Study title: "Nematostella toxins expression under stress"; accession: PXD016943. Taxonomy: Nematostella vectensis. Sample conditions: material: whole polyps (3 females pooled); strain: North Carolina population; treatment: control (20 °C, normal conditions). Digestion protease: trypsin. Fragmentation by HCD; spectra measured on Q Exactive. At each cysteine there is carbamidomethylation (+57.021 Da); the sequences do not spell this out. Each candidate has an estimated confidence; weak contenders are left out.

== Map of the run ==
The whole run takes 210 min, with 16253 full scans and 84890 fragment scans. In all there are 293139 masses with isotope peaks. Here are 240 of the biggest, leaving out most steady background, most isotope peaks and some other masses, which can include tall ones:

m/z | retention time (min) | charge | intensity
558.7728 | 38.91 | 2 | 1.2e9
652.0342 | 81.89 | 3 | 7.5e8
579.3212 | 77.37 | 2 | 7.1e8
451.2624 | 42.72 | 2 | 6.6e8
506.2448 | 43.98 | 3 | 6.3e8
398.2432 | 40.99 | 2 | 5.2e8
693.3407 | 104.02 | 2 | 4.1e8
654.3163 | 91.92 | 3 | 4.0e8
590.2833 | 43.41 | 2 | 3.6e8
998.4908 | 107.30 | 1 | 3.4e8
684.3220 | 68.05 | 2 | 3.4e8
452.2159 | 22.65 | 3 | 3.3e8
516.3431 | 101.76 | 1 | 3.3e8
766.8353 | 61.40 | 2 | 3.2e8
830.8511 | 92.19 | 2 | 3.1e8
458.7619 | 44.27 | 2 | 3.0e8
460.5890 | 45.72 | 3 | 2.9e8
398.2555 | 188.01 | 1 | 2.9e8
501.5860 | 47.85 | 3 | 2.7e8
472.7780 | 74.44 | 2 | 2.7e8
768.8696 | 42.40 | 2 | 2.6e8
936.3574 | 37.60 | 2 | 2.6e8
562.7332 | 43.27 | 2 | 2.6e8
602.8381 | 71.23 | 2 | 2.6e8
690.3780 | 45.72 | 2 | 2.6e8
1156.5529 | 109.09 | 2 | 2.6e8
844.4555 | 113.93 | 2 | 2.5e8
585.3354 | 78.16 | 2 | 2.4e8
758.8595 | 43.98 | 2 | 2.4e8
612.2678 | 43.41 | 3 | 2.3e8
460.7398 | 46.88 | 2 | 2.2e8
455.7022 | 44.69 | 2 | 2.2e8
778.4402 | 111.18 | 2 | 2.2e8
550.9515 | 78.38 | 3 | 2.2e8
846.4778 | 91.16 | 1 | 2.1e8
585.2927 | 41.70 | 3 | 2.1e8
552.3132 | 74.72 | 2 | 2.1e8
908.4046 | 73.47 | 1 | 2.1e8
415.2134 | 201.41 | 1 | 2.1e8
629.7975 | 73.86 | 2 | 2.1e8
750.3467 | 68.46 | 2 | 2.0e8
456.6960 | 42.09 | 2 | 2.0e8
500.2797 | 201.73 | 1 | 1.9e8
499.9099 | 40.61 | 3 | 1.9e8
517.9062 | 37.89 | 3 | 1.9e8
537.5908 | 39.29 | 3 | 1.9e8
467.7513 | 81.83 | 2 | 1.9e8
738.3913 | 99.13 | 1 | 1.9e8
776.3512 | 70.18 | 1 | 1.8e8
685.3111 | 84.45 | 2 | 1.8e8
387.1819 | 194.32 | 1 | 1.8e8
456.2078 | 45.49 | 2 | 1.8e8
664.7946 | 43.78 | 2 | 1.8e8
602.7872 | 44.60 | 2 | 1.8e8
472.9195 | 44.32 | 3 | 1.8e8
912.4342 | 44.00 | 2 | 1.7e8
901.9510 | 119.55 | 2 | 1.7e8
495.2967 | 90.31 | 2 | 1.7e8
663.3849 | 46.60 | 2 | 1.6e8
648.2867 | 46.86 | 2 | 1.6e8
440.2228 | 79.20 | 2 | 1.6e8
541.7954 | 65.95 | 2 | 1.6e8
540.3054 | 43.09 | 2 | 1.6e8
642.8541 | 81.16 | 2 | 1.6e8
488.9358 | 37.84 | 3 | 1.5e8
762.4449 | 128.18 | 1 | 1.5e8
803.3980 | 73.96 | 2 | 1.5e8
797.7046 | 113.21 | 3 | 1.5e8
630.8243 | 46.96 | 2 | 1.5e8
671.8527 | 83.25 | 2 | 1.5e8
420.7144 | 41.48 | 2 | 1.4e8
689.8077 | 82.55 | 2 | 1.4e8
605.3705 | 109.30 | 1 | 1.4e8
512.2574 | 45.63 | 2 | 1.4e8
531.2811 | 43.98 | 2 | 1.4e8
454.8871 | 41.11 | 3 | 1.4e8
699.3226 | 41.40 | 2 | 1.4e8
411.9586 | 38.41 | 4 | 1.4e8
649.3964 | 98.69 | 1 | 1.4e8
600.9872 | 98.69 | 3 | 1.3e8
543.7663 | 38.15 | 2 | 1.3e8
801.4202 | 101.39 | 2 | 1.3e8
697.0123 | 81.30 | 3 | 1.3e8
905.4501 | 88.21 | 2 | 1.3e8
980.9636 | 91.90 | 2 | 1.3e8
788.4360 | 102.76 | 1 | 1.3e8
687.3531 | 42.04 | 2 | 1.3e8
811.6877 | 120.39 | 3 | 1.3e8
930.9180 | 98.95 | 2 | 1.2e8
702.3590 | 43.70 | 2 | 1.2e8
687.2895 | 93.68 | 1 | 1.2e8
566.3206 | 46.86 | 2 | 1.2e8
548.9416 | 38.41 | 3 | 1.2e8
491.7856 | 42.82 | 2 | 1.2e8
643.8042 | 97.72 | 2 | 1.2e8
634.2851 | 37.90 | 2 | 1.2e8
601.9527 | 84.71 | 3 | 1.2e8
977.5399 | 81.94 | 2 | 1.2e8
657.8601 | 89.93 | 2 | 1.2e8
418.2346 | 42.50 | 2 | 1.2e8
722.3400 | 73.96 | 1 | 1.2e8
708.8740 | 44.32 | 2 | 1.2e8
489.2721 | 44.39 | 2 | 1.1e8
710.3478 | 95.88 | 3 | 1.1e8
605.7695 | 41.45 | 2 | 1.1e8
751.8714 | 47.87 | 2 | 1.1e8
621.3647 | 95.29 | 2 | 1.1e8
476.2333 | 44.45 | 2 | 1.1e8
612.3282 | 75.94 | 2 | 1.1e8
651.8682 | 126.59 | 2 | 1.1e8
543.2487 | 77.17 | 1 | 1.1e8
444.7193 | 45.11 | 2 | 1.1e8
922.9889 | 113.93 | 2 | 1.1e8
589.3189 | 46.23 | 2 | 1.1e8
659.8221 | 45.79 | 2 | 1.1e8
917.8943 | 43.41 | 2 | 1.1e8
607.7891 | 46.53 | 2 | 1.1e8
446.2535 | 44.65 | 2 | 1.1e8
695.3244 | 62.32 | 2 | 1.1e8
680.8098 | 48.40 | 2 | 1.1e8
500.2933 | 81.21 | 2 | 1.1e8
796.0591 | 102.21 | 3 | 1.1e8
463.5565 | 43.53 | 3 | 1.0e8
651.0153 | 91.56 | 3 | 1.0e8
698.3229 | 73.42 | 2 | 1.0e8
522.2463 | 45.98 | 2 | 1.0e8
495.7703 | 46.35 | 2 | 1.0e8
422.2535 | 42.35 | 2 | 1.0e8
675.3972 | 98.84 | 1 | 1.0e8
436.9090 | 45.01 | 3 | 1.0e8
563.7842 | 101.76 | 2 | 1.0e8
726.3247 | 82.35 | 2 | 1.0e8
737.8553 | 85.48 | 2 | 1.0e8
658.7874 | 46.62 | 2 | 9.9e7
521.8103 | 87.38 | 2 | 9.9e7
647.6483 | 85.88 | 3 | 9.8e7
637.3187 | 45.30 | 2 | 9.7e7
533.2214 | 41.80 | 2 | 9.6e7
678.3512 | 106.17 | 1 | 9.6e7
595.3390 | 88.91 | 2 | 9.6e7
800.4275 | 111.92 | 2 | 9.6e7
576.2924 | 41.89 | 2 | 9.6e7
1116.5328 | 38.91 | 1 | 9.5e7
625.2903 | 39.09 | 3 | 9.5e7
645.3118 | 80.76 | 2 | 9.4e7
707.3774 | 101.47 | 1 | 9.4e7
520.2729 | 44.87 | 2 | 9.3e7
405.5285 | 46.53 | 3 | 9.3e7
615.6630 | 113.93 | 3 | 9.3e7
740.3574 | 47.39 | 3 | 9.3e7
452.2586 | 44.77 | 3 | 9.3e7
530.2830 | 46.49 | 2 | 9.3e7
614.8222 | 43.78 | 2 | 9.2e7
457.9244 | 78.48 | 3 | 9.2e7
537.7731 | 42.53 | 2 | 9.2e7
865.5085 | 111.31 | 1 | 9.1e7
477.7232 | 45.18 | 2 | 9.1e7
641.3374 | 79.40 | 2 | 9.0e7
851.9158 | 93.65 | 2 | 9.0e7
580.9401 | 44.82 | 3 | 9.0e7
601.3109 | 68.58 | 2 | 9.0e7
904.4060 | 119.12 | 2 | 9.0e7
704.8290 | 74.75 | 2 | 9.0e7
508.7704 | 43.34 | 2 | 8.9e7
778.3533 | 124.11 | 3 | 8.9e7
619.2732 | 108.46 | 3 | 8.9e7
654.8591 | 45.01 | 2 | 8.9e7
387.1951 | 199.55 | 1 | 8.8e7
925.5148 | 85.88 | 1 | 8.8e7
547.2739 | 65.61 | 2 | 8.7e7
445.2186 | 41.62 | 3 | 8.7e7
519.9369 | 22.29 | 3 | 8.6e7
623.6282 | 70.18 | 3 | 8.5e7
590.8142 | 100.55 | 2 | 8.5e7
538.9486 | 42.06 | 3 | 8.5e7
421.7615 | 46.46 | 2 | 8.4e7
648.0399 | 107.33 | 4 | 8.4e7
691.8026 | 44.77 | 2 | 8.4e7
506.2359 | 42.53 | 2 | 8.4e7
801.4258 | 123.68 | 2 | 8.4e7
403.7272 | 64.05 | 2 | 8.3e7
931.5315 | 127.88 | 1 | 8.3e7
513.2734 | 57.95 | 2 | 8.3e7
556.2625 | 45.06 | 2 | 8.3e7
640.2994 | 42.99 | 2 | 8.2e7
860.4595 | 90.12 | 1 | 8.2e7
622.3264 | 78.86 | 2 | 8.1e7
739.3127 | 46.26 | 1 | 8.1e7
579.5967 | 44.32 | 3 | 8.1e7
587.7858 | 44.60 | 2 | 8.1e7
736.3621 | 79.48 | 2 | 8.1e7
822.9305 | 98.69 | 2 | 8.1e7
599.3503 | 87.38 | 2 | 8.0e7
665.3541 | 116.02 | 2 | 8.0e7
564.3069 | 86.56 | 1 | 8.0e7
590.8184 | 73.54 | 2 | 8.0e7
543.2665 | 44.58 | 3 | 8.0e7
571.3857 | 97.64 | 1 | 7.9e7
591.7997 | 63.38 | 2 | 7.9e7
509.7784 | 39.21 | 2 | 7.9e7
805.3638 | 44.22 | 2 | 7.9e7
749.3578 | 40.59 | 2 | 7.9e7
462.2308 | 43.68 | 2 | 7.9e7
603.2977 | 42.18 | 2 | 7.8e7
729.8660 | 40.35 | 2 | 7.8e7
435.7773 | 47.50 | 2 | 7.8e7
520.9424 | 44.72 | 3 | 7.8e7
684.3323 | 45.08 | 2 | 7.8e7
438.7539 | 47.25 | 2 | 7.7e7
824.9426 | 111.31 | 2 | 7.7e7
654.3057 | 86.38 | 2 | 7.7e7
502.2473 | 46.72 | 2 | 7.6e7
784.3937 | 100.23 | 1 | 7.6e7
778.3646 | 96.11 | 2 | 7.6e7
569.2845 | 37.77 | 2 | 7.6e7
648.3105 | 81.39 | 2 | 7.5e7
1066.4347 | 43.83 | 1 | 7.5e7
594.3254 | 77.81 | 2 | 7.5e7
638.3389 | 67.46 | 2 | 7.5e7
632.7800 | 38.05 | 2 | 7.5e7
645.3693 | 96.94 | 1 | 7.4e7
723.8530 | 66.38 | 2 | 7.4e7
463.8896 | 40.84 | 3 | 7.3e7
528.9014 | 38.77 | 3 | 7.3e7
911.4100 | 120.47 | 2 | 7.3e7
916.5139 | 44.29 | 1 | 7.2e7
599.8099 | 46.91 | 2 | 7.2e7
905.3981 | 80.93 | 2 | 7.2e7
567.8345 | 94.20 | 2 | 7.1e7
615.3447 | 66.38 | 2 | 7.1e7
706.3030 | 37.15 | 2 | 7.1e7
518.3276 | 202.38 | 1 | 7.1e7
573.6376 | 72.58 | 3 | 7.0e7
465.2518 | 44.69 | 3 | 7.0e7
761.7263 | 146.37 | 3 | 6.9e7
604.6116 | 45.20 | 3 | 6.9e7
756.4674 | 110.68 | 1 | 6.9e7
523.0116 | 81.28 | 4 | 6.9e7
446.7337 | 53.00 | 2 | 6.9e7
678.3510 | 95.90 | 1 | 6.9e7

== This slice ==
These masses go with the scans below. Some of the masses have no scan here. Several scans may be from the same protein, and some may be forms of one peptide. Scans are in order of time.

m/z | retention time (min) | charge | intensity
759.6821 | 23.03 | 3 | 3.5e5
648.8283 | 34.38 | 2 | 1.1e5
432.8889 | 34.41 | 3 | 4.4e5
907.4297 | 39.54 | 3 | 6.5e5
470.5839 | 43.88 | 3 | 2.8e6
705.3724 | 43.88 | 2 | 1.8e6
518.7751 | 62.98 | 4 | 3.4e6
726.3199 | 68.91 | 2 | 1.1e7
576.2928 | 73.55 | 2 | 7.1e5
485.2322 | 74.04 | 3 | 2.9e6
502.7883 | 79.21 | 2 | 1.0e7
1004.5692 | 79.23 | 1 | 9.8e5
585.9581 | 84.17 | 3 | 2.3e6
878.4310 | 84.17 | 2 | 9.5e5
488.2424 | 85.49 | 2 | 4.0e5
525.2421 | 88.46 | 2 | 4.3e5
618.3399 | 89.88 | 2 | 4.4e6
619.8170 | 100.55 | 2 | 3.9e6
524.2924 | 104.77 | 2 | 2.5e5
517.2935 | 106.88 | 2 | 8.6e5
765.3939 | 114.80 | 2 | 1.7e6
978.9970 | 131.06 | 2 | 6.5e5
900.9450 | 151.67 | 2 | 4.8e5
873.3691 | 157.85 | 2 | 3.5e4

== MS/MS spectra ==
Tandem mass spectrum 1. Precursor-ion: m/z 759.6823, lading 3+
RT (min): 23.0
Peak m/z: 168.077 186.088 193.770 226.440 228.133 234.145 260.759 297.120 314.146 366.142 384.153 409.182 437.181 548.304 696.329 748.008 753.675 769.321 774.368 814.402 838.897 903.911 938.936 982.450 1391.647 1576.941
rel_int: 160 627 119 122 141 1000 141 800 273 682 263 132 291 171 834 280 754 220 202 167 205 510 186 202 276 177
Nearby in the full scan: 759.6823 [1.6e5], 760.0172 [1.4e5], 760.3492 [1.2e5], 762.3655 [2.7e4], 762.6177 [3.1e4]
Ion assignments:
234.145: y2
548.304: y5
814.402: y7
1391.647: y13
696.329: y13^2
774.368: y15^2
838.897: y16^2
938.936: y18^2
982.450: y19^2
186.088: b2
314.146: b3
168.077: b2-H2O
297.120: b3-NH3
384.153: b4-NH3
769.321: b8-H2O
753.675: parent-H2O^3
Shortlist:
1) QGQSAEEGVSSSNTTHENSISK | fairly high
From: Actin-related protein 2/3 complex subunit (NEMVEDRAFT_v1g236117, A7SZA7)

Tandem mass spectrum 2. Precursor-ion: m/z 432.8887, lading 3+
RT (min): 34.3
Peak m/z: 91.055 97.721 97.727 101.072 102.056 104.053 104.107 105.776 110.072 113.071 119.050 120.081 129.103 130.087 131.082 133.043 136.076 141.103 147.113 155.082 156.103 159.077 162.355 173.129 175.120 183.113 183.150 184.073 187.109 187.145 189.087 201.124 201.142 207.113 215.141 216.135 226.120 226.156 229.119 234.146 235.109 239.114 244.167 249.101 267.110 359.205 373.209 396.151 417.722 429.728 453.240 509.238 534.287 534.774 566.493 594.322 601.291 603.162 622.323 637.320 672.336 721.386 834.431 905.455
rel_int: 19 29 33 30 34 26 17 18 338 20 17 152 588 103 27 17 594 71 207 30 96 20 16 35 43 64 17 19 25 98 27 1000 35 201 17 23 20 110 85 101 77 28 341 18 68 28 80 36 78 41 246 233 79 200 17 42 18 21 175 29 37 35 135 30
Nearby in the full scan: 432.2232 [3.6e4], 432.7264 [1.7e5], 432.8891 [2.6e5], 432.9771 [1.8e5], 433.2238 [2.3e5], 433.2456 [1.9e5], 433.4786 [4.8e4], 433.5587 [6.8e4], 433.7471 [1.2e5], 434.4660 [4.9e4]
Ion assignments:
147.113: y1
234.146: y2
534.287: y5
834.431: y8
417.722: y8^2
453.240: y9^2
534.774: y10^2
229.119: b2
129.103: y1-H2O
130.087: y1-NH3
216.135: y2-H2O
201.124: a2
187.109: internal VS
207.113: internal YA-CO
235.109: internal YA
136.076: Y immonium
Shortlist:
1) DIYAGDKSNVSK | high
From: Actin-related protein 2/3 complex subunit (NEMVEDRAFT_v1g236117, A7SZA7)

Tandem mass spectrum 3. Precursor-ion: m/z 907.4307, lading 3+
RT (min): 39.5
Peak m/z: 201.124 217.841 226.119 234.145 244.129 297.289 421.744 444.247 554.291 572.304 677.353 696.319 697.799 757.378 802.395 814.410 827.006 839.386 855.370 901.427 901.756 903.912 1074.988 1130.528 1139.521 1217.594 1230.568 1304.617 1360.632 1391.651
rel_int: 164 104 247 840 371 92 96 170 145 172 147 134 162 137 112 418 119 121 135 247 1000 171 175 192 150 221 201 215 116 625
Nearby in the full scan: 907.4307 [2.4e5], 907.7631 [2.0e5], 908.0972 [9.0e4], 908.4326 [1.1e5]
Against scan 1, this peptide measures about 443.25 Da heavier. Recurring here: scan 1's y2, y7, y13 and y13^2. Moved by the same mass: scan 1's b3 to 757.378 (b7 here).
Ion assignments:
234.145: y2
677.353: y6
814.410: y7
1130.528: y10
1217.594: y11
1304.617: y12
1391.651: y13
696.319: y13^2
1074.988: y21^2
201.124: b2
444.247: b4
572.304: b5
757.378: b7
1230.568: b12
554.291: b5-H2O
901.427: parent-H2O^3
901.756: parent-NH3^3
1360.632: parent^2
244.129: internal DK
Shortlist:
1) SLDKQGQSAEEGVSSSNTTHENSISK | fairly high
From: Actin-related protein 2/3 complex subunit (NEMVEDRAFT_v1g236117, A7SZA7)

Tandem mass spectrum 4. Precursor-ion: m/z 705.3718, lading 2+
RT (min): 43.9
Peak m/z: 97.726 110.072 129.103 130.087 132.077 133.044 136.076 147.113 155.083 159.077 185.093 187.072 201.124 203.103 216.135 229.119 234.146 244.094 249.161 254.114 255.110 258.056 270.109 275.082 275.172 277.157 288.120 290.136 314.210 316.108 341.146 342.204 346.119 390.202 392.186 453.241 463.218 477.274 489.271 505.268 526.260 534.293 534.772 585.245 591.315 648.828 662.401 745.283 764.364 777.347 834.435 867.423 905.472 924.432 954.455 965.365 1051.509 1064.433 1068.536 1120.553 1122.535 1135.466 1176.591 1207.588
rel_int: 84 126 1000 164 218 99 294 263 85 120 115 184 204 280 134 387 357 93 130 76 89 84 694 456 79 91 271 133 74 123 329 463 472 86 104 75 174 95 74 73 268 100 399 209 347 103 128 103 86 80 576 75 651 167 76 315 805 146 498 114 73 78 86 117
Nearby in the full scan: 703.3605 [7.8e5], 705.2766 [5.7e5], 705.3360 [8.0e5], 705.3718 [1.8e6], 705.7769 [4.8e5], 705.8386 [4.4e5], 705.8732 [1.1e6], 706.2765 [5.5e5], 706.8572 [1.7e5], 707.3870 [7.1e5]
Compared with scan 2, the neutral mass is about 113.08 Da heavier. Shared peaks include that scan's y1, y2, y5, y8, y9^2 and y10^2. Moved by the same mass: that scan's b2 to 342.204 (b3 here).
Ion assignments:
147.113: y1
234.146: y2
534.293: y5
834.435: y8
905.472: y9
453.241: y9^2
1068.536: y10
534.772: y10^2
591.315: y11^2
648.828: y12^2
229.119: b2
342.204: b3
505.268: b4
1176.591: b11
129.103: y1-H2O
130.087: y1-NH3
216.135: y2-H2O
1051.509: y10-NH3
526.260: y10-NH3^2
201.124: a2
314.210: a3
477.274: a4
244.094: internal AGD
249.161: internal IY-CO
277.157: internal IY
392.186: internal DIY
463.218: internal DIYA
136.076: Y immonium
Shortlist:
1) LDIYAGDKSNVSK | high
From: Actin-related protein 2/3 complex subunit (NEMVEDRAFT_v1g236117, A7SZA7)

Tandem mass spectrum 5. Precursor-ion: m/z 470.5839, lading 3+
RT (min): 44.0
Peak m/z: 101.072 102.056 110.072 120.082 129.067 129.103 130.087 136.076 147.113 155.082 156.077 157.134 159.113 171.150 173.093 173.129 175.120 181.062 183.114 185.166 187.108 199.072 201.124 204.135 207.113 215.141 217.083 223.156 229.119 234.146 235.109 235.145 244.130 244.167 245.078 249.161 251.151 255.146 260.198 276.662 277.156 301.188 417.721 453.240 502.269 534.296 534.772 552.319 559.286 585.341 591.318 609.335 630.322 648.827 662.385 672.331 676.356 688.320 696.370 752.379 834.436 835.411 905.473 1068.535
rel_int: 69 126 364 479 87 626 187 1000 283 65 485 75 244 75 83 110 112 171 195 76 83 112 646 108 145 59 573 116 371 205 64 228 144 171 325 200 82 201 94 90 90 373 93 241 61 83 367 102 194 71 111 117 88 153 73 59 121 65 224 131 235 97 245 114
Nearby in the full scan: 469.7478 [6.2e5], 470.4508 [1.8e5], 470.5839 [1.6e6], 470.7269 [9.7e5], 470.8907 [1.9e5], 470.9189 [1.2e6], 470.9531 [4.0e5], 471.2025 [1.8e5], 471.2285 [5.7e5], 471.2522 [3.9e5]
Same neutral mass as scan 4, in a different charge state and at about the same time. Recurring here: that scan's y5, y8, y9, y9^2, y10, y10^2, y11^2 and y12^2.
Ion assignments:
147.113: y1
234.146: y2
534.296: y5
662.385: y6
834.436: y8
417.721: y8^2
905.473: y9
453.240: y9^2
1068.535: y10
534.772: y10^2
591.318: y11^2
648.827: y12^2
229.119: b2
129.103: y1-H2O
130.087: y1-NH3
201.124: a2
136.076: Y immonium
Shortlist:
1) LDIYAGDKSNVSK | high
From: Actin-related protein 2/3 complex subunit (NEMVEDRAFT_v1g236117, A7SZA7)

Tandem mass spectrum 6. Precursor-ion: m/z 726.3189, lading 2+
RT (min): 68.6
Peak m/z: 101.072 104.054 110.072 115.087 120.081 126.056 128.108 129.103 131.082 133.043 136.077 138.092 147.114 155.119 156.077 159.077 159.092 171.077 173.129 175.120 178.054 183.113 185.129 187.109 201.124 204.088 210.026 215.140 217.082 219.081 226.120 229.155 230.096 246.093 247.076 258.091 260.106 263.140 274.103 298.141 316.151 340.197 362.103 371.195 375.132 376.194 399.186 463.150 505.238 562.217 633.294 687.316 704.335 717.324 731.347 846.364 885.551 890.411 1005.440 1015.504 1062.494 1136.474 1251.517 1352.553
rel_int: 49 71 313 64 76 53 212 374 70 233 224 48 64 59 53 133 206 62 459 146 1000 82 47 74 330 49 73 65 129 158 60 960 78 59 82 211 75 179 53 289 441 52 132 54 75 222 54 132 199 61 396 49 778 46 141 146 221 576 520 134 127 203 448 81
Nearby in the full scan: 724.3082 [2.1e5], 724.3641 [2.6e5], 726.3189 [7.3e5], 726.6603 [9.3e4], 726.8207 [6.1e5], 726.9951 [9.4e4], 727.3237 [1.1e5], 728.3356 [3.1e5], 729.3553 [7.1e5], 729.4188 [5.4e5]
Ion assignments:
175.120: y1
376.194: y3
505.238: y4
633.294: y5
704.335: y6
890.411: y7
1005.440: y8
1136.474: y9
1251.517: y10
1352.553: y11
201.124: b2
316.151: b3
562.217: b5
183.113: b2-H2O
298.141: b3-H2O
173.129: a2
217.082: internal TD
219.081: internal DM-CO
247.076: internal DM
362.103: internal DMD
463.150: internal TDMD
101.072: Q immonium
104.054: M immonium
159.092: W immonium
Shortlist:
1) VTDMDWAQESNR | high
From: Actin-related protein 2/3 complex subunit (NEMVEDRAFT_v1g236117, A7SZA7)

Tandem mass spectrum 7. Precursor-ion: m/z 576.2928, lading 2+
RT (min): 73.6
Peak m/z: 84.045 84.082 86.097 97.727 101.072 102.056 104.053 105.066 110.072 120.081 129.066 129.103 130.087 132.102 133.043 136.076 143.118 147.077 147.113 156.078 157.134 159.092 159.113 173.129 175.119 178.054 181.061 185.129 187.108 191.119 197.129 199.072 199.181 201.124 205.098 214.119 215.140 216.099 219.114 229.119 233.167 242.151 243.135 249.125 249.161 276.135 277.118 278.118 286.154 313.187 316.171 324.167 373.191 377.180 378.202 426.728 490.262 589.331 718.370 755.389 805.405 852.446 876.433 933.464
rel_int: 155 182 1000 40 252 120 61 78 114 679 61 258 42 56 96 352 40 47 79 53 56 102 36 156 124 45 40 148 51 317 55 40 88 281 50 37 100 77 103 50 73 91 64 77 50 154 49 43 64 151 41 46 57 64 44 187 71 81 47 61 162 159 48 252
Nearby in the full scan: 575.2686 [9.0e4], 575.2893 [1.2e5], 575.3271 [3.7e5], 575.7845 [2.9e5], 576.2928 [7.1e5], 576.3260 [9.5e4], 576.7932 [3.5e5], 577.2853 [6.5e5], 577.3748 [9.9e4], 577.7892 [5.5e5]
Ion assignments:
175.119: y1
377.180: y3
490.262: y4
589.331: y5
718.370: y6
805.405: y7
933.464: y9
219.114: b2
276.135: b3
191.119: a2
216.099: internal GAS
84.045: E-H2O immonium
86.097: L/I immonium
102.056: E immonium
120.081: F immonium
Shortlist:
1) AFGASEVLSDR | high
From: Peptidase C1A papain C-terminal domain-containing protein (NEMVEDRAFT_v1g233056, A7SDR5)

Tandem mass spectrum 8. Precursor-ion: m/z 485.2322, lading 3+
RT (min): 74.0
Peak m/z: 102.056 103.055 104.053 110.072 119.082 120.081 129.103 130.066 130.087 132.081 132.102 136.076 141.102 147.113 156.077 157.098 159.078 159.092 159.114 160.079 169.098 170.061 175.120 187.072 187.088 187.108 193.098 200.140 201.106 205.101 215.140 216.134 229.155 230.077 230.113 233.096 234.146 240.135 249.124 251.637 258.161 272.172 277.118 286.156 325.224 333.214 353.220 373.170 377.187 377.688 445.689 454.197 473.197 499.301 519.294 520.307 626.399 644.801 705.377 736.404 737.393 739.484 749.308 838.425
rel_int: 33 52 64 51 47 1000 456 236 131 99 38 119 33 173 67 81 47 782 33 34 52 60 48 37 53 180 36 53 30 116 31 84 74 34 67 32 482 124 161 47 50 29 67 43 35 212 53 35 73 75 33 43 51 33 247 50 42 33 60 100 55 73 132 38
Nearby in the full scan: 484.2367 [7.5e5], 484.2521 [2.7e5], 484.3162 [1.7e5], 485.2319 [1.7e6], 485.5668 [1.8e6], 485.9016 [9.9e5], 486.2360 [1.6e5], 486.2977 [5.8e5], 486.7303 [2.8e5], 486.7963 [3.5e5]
Ion assignments:
147.113: y1
234.146: y2
333.214: y3
519.294: y4
705.377: y5
277.118: b2
749.308: b6
129.103: y1-H2O
130.087: y1-NH3
216.134: y2-H2O
251.637: y4-NH3^2
644.801: y10-H2O^2
249.124: a2
159.114: internal VS-CO
169.098: internal VS-H2O
187.108: internal VS
230.077: internal DN
258.161: internal WV-CO
286.156: internal WV
373.170: internal WW
473.197: internal KDND
102.056: E immonium
120.081: F immonium
159.092: W immonium
Shortlist:
1) FEKDNDWWVSK | high
From: Actin-related protein 2/3 complex subunit (NEMVEDRAFT_v1g236117, A7SZA7)

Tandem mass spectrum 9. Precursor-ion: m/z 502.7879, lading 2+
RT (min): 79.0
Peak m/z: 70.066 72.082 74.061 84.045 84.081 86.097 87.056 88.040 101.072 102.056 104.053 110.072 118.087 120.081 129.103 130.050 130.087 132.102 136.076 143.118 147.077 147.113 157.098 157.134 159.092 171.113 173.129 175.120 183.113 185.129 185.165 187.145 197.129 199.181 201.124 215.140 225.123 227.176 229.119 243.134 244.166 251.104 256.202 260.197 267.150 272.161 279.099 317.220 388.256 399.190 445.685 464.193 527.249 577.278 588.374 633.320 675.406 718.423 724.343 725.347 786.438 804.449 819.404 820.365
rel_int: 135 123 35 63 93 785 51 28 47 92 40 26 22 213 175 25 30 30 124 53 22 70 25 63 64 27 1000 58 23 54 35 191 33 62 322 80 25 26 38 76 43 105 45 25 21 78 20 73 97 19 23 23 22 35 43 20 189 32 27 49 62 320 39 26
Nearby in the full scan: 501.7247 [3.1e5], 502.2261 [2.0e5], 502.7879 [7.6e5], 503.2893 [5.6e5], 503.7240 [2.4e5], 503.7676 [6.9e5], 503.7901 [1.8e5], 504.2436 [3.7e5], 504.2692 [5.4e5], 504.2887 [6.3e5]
Ion assignments:
147.113: y1
260.197: y2
317.220: y3
388.256: y4
588.374: y6
675.406: y7
804.449: y8
201.124: b2
129.103: y1-H2O
130.087: y1-NH3
786.438: y8-H2O
183.113: b2-H2O
399.190: b4-H2O
173.129: a2
143.118: internal GL-CO
157.134: internal IA-CO
171.113: internal GL
185.129: internal IA
215.140: internal LE-CO
225.123: internal LE-H2O
243.134: internal LE
272.161: internal SIA
84.045: E-H2O immonium
84.081: K-NH3 immonium
86.097: L/I immonium
102.056: E immonium
Shortlist:
1) SLESSIAGLK | high
From: Actin-related protein 2/3 complex subunit (NEMVEDRAFT_v1g236117, A7SZA7)

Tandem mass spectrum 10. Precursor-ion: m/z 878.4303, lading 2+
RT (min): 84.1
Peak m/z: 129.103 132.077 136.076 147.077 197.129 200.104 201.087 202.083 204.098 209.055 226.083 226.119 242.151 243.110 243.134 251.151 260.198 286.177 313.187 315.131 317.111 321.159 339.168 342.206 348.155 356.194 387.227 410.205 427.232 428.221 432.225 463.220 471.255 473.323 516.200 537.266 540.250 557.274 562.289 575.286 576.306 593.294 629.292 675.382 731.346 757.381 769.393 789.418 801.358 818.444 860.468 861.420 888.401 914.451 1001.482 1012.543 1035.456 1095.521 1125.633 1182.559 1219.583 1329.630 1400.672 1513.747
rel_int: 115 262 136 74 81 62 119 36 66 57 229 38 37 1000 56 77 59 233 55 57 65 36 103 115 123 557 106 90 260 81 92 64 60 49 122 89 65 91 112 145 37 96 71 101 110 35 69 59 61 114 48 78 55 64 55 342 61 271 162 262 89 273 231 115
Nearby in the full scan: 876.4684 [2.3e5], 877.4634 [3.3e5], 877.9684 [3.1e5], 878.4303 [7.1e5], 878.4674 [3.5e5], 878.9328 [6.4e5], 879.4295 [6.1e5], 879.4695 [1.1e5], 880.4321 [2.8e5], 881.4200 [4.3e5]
Ion assignments:
432.225: y3
769.393: y6
1095.521: y9
1182.559: y10
1329.630: y11
1400.672: y12
1513.747: y13
757.381: y13^2
243.110: b2
356.194: b3
427.232: b4
731.346: b13^2
226.083: b2-NH3
339.168: b3-NH3
410.205: b4-NH3
557.274: b5-NH3
242.151: internal QL
251.151: internal HI
313.187: internal QLA
136.076: Y immonium
Shortlist:
1) NQLAFSPNDHTVHIY | high
From: Actin-related protein 2/3 complex subunit (NEMVEDRAFT_v1g236117, A7SZA7)

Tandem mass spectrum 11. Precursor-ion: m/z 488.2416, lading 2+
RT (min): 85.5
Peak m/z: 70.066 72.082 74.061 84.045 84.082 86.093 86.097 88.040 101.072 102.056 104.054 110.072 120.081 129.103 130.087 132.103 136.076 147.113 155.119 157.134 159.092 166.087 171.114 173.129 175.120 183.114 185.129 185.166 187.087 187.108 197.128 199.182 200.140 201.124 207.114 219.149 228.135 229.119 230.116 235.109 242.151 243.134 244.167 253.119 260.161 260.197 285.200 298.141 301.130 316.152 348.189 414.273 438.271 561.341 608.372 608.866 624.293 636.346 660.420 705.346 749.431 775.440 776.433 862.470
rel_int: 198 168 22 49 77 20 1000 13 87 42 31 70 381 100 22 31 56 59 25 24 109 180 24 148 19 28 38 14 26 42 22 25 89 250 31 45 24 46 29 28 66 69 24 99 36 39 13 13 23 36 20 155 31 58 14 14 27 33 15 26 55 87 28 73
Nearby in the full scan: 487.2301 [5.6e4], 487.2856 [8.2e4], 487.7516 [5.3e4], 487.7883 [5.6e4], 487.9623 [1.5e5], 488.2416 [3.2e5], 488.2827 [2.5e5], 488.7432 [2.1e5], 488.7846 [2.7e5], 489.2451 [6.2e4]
Ion assignments:
166.087: y1
253.119: y2
301.130: b3
624.293: b6
235.109: y2-H2O
705.346: b7-H2O
72.082: V immonium
110.072: H immonium
120.081: F immonium
159.092: W immonium
Shortlist:
1) GGWVHSVSF | low
From: Actin-related protein 2/3 complex subunit (NEMVEDRAFT_v1g236117, A7SZA7), if the peptide is right

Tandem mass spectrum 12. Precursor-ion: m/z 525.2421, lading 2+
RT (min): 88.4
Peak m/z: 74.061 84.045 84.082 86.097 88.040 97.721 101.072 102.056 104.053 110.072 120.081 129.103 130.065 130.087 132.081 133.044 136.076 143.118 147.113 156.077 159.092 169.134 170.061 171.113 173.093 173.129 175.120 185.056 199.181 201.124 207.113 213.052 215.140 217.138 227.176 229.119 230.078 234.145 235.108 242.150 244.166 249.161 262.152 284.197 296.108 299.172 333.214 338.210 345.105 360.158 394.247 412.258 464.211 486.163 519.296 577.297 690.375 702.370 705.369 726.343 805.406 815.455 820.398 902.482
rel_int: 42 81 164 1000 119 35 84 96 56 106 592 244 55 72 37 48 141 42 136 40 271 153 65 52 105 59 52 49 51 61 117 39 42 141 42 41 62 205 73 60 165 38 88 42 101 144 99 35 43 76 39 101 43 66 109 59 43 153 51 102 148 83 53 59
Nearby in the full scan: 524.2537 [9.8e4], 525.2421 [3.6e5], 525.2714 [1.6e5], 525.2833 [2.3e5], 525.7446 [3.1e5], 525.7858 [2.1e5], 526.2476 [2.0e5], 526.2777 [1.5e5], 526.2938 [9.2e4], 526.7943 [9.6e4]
Relative to scan 8, this peptide measures about 404.21 Da lighter. Recurring here: that scan's y1, y2, y3, y4 and y5. Moved by the same mass: scan 8's b6 to 345.105 (b3 here).
Ion assignments:
147.113: y1
234.145: y2
333.214: y3
519.296: y4
705.369: y5
820.398: y6
230.078: b2
345.105: b3
129.103: y1-H2O
130.087: y1-NH3
213.052: b2-NH3
88.040: a1
84.082: K-NH3 immonium
159.092: W immonium
Shortlist:
1) DNDWWVSK | high
From: Actin-related protein 2/3 complex subunit (NEMVEDRAFT_v1g236117, A7SZA7)

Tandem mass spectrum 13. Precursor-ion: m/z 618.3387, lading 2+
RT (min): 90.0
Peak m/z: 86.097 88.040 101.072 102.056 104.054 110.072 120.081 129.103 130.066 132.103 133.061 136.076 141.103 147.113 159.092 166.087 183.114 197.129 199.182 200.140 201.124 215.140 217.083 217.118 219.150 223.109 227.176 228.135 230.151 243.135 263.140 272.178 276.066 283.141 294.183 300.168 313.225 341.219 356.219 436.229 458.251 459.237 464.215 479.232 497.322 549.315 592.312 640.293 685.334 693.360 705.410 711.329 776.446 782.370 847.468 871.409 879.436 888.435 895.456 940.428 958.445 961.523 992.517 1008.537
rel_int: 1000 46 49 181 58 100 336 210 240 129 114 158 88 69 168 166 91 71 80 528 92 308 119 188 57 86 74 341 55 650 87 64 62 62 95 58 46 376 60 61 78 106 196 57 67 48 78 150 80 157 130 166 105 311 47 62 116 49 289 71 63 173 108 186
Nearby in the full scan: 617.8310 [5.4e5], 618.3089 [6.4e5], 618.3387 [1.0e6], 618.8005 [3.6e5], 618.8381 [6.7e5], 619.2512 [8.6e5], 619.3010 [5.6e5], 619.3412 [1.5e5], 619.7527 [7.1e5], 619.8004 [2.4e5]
Ion assignments:
147.113: y1
294.183: y2
640.293: y6
711.329: y7
782.370: y8
895.456: y9
1008.537: y10
228.135: b2
341.219: b3
129.103: y1-H2O
200.140: a2
313.225: a3
199.182: internal LL-CO
227.176: internal LL
86.097: L/I immonium
88.040: D immonium
120.081: F immonium
Shortlist:
1) NLLLAAGSSDFK | high
From: Actin-related protein 2/3 complex subunit (NEMVEDRAFT_v1g236117, A7SZA7)

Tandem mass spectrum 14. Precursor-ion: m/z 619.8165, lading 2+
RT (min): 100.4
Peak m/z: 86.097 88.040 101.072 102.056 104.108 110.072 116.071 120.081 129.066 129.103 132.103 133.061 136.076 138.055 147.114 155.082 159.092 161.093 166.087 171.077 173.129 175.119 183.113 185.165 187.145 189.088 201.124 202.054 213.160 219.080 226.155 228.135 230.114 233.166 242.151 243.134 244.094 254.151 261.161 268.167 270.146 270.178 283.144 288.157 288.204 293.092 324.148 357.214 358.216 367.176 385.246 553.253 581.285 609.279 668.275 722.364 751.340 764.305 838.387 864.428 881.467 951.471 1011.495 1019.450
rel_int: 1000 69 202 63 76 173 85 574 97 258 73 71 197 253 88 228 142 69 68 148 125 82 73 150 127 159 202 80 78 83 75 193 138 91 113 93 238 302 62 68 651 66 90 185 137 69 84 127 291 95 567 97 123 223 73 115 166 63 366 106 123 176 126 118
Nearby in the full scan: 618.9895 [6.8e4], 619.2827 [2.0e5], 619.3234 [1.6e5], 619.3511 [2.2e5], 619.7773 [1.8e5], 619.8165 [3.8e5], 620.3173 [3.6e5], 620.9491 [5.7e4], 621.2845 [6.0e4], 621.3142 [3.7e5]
Ion assignments:
133.061: y1
230.114: y2
367.176: y3
553.253: y4
668.275: y5
838.387: y7
951.471: y8
189.088: b2
288.157: b3
171.077: b2-H2O
270.146: b3-H2O
161.093: a2
86.097: L/I immonium
88.040: D immonium
110.072: H immonium
159.092: W immonium
Shortlist:
1) STVLGIDWHPN | high
From: Actin-related protein 2/3 complex subunit (NEMVEDRAFT_v1g236117, A7SZA7)

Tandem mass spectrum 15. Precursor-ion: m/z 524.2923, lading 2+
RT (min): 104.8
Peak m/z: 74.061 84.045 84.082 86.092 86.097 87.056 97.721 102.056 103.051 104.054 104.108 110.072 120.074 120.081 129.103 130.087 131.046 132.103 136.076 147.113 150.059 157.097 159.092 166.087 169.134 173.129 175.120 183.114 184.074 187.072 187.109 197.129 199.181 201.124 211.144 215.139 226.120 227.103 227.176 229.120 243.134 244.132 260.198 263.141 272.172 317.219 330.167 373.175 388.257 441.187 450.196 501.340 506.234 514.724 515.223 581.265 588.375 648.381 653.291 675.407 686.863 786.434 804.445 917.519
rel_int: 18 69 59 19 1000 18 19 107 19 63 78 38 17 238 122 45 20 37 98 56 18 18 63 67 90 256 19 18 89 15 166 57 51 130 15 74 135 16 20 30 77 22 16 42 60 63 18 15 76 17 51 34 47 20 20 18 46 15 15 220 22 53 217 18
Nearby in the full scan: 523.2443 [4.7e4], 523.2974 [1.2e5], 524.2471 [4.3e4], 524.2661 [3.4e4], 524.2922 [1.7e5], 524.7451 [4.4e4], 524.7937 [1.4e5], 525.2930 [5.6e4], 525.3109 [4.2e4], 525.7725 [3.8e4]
Compared with scan 9, this peptide measures about 43.01 Da heavier. The peaks in common include scan 9's y1, y2, y3, y4, y6, y7 and y8. Moved by the same mass: that scan's b2 to 244.132.
Ion assignments:
147.113: y1
260.198: y2
317.219: y3
388.257: y4
501.340: y5
588.375: y6
675.407: y7
804.445: y8
131.046: b1
244.132: b2
373.175: b3
129.103: y1-H2O
130.087: y1-NH3
786.434: y8-H2O
226.120: b2-H2O
103.051: a1
173.129: internal SI-CO
183.114: internal SI-H2O
201.124: internal SI
215.139: internal LE-CO
243.134: internal LE
330.167: internal LES
84.045: E-H2O immonium
84.082: K-NH3 immonium
86.097: L/I immonium
102.056: E immonium
Shortlist:
1) [+43.0058]-SLESSIAGLK | fairly high
From: Actin-related protein 2/3 complex subunit (NEMVEDRAFT_v1g236117, A7SZA7)

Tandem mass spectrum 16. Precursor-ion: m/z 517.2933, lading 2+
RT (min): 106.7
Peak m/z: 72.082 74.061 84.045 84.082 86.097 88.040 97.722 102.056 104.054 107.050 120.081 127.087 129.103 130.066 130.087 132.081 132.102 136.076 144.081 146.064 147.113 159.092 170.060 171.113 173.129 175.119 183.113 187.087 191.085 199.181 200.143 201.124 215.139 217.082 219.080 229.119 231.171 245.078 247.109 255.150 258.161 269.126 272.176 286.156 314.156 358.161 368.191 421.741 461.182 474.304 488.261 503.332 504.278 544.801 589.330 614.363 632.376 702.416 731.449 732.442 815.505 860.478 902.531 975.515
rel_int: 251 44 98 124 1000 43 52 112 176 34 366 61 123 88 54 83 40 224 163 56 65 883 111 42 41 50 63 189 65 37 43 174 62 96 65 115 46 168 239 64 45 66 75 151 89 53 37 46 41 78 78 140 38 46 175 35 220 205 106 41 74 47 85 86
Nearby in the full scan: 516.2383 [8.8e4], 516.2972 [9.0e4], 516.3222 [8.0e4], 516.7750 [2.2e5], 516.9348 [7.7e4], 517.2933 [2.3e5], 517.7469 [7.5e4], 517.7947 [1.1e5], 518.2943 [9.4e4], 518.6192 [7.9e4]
Ion assignments:
175.119: y1
474.304: y4
589.330: y5
702.416: y6
815.505: y7
902.531: y8
219.080: b2
314.156: b3-H2O
191.085: a2
72.082: V immonium
86.097: L/I immonium
88.040: D immonium
104.054: M immonium
Shortlist:
1) MSIIDIVSR | high
From: Uncharacterized protein (NEMVEDRAFT_v1g239270, A7RM26)

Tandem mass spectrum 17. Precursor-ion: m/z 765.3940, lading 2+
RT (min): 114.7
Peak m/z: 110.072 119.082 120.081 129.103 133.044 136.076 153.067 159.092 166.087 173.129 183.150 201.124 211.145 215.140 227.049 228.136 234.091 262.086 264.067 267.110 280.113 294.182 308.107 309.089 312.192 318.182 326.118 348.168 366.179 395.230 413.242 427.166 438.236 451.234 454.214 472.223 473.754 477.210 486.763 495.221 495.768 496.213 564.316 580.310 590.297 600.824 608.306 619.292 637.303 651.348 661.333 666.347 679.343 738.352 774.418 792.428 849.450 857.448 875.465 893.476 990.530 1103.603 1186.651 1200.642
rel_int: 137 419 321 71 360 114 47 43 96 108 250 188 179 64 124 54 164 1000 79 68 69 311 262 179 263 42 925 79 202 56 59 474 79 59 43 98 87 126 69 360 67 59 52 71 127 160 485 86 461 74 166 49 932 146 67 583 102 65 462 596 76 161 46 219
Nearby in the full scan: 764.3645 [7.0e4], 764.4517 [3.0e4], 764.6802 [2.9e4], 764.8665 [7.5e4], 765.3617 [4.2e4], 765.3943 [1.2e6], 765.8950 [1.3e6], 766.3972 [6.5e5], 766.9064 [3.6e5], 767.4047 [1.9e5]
Ion assignments:
166.087: y1
326.118: y2
427.166: y3
637.303: y5
738.352: y6
366.179: b3
495.221: b4
608.306: b5
679.343: b6
792.428: b7
893.476: b8
990.530: b9
495.768: b9^2
308.107: y2-H2O
619.292: y5-H2O
348.168: b3-H2O
477.210: b4-H2O
590.297: b5-H2O
661.333: b6-H2O
774.418: b7-H2O
875.465: b8-H2O
438.236: b8-H2O^2
486.763: b9-H2O^2
1186.651: b11-H2O
201.124: a2
580.310: a5
651.348: a6
183.150: internal PI-CO
211.145: internal PI
215.140: internal IT
234.091: internal TC-CO
262.086: internal TC
267.110: internal HE
294.182: internal ITP-H2O
312.192: internal ITP
413.242: internal TPIT
451.234: internal HELA
472.223: internal PITC
110.072: H immonium
120.081: F immonium
133.044: C(cam) immonium
Shortlist:
1) EVHELAITPITCF | high
From: Actin-related protein 2/3 complex subunit (NEMVEDRAFT_v1g236117, A7SZA7)

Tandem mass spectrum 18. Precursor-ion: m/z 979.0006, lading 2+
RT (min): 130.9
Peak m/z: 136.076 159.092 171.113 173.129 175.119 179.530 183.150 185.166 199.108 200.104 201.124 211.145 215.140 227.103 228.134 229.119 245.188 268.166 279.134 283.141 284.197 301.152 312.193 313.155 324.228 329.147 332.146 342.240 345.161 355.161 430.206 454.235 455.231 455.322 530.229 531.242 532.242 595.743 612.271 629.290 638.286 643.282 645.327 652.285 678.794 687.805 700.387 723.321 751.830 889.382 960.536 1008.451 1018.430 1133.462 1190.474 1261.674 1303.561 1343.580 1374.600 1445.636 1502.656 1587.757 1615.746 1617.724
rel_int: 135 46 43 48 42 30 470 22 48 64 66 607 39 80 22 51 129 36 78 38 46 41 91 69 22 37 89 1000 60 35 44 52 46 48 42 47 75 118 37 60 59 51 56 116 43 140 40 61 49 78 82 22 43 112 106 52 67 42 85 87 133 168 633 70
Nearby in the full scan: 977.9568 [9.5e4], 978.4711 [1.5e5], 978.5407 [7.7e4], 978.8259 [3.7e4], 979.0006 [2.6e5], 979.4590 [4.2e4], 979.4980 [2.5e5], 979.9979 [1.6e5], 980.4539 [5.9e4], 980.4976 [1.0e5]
Ion assignments:
245.188: y2
342.240: y3
455.322: y4
430.206: b4
889.382: b8
1018.430: b9
1133.462: b10
1190.474: b11
595.743: b11^2
1303.561: b12
652.285: b12^2
1374.600: b13
687.805: b13^2
1445.636: b14
723.321: b14^2
1502.656: b15
751.830: b15^2
1615.746: b16
324.228: y3-H2O
643.282: b12-H2O^2
678.794: b13-H2O^2
1587.757: a16
171.113: internal GI
183.150: internal LP-CO
200.104: internal AAG
211.145: internal LP
268.166: internal GLP
Shortlist:
1) RGTDECGIEDGLAAGLPLL | high
From: Peptidase C1A papain C-terminal domain-containing protein (NEMVEDRAFT_v1g233056, A7SDR5)

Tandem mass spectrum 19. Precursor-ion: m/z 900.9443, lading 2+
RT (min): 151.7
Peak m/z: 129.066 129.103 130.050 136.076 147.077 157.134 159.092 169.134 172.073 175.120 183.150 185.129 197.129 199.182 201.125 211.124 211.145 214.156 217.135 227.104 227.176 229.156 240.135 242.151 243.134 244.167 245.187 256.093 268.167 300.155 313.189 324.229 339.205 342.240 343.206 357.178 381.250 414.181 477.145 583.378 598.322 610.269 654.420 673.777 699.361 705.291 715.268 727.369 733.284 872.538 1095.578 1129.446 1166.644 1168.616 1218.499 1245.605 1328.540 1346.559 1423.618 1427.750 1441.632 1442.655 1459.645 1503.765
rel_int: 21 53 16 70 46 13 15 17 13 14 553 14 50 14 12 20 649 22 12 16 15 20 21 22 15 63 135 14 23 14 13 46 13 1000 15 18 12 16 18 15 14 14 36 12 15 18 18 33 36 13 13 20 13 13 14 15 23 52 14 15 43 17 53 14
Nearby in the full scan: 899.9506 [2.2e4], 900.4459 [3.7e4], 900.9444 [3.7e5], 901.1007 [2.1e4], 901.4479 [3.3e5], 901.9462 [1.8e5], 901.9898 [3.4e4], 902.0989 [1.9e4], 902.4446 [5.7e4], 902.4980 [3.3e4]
Relative to scan 18, this peptide measures about 156.11 Da lighter. The peaks in common include scan 18's y2 and y3. Shifted by that mass: that scan's b8 to 733.284 (b7 here), b13 to 1218.499 (b12 here), b15 to 1346.559 (b14 here), b16 to 1459.645 (b15 here).
Ion assignments:
245.187: y2
342.240: y3
583.378: y6
654.420: y7
733.284: b7
1218.499: b12
1346.559: b14
1459.645: b15
227.176: y2-H2O
324.229: y3-H2O
256.093: b3-H2O
715.268: b7-H2O
1129.446: b11-H2O
1328.540: b14-H2O
1441.632: b15-H2O
705.291: a7
242.151: internal GLA
268.167: internal GLP
300.155: internal GIE
313.189: internal GLAA
339.205: internal AGLP
357.178: internal DGLA
381.250: internal GLPL
Shortlist:
1) GTDECGIEDGLAAGLPLL | fairly high
From: Peptidase C1A papain C-terminal domain-containing protein (NEMVEDRAFT_v1g233056, A7SDR5)

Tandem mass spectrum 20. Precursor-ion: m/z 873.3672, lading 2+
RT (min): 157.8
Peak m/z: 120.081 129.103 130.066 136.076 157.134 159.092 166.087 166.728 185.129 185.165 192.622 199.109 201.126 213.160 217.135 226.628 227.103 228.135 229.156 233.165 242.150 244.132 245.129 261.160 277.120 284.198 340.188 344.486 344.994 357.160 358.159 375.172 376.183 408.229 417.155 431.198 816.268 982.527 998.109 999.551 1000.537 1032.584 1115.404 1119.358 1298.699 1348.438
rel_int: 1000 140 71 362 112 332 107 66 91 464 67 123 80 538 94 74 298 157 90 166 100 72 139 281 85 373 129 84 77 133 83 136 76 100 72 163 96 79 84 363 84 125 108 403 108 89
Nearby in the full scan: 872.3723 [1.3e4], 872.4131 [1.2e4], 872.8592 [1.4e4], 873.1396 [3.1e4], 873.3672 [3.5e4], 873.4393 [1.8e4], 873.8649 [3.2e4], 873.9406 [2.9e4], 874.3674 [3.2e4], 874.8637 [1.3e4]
Ion assignments: none made
Shortlist: no reliable match

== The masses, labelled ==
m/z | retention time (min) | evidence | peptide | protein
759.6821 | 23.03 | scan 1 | QGQSAEEGVSSSNTTHENSISK | Actin-related protein 2/3 complex subunit (A7SZA7)
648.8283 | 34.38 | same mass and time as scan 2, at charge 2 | DIYAGDKSNVSK | Actin-related protein 2/3 complex subunit (A7SZA7)
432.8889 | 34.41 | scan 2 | DIYAGDKSNVSK | Actin-related protein 2/3 complex subunit (A7SZA7)
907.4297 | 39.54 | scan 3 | SLDKQGQSAEEGVSSSNTTHENSISK | Actin-related protein 2/3 complex subunit (A7SZA7)
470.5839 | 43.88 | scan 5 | LDIYAGDKSNVSK | Actin-related protein 2/3 complex subunit (A7SZA7)
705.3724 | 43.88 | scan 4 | LDIYAGDKSNVSK | Actin-related protein 2/3 complex subunit (A7SZA7)
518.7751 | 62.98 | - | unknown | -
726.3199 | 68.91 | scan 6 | VTDMDWAQESNR | Actin-related protein 2/3 complex subunit (A7SZA7)
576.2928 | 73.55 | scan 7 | AFGASEVLSDR | Peptidase C1A papain C-terminal domain-containing protein (A7SDR5)
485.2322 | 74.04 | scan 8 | FEKDNDWWVSK | Actin-related protein 2/3 complex subunit (A7SZA7)
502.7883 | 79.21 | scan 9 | SLESSIAGLK | Actin-related protein 2/3 complex subunit (A7SZA7)
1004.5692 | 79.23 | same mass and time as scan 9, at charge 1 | SLESSIAGLK | Actin-related protein 2/3 complex subunit (A7SZA7)
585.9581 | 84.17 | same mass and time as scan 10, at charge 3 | NQLAFSPNDHTVHIY | Actin-related protein 2/3 complex subunit (A7SZA7)
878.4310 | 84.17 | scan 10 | NQLAFSPNDHTVHIY | Actin-related protein 2/3 complex subunit (A7SZA7)
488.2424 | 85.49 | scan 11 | GGWVHSVSF (uncertain) | Actin-related protein 2/3 complex subunit (A7SZA7), if the peptide is right
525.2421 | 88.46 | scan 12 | DNDWWVSK | Actin-related protein 2/3 complex subunit (A7SZA7)
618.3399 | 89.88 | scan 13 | NLLLAAGSSDFK | Actin-related protein 2/3 complex subunit (A7SZA7)
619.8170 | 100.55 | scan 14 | STVLGIDWHPN | Actin-related protein 2/3 complex subunit (A7SZA7)
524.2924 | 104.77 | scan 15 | [+43.0058]-SLESSIAGLK | Actin-related protein 2/3 complex subunit (A7SZA7)
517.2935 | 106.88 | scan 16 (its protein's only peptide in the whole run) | MSIIDIVSR | Uncharacterized protein (A7RM26) (rests on one peptide)
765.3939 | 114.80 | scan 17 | EVHELAITPITCF | Actin-related protein 2/3 complex subunit (A7SZA7)
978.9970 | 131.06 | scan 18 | RGTDECGIEDGLAAGLPLL | Peptidase C1A papain C-terminal domain-containing protein (A7SDR5)
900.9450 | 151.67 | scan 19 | GTDECGIEDGLAAGLPLL | Peptidase C1A papain C-terminal domain-containing protein (A7SDR5)
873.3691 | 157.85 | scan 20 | unknown | -

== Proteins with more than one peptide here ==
- Scans 1, 2, 3, 4, 5, 6, 8, 9, 10, 12, 13, 14, 15 and 17: 12 peptides of Actin-related protein 2/3 complex subunit (NEMVEDRAFT_v1g236117, A7SZA7). These scans cover residues 5-17, 24-38, 58-69, 128-138, 146-168, 309-347 and 364-373 of its 375 residues. Scan 11 may belong here too.
- Scans 7, 18 and 19: 3 peptides of Peptidase C1A papain C-terminal domain-containing protein (NEMVEDRAFT_v1g233056, A7SDR5). These scans cover residues 111-121 and 293-311 of its 311 residues.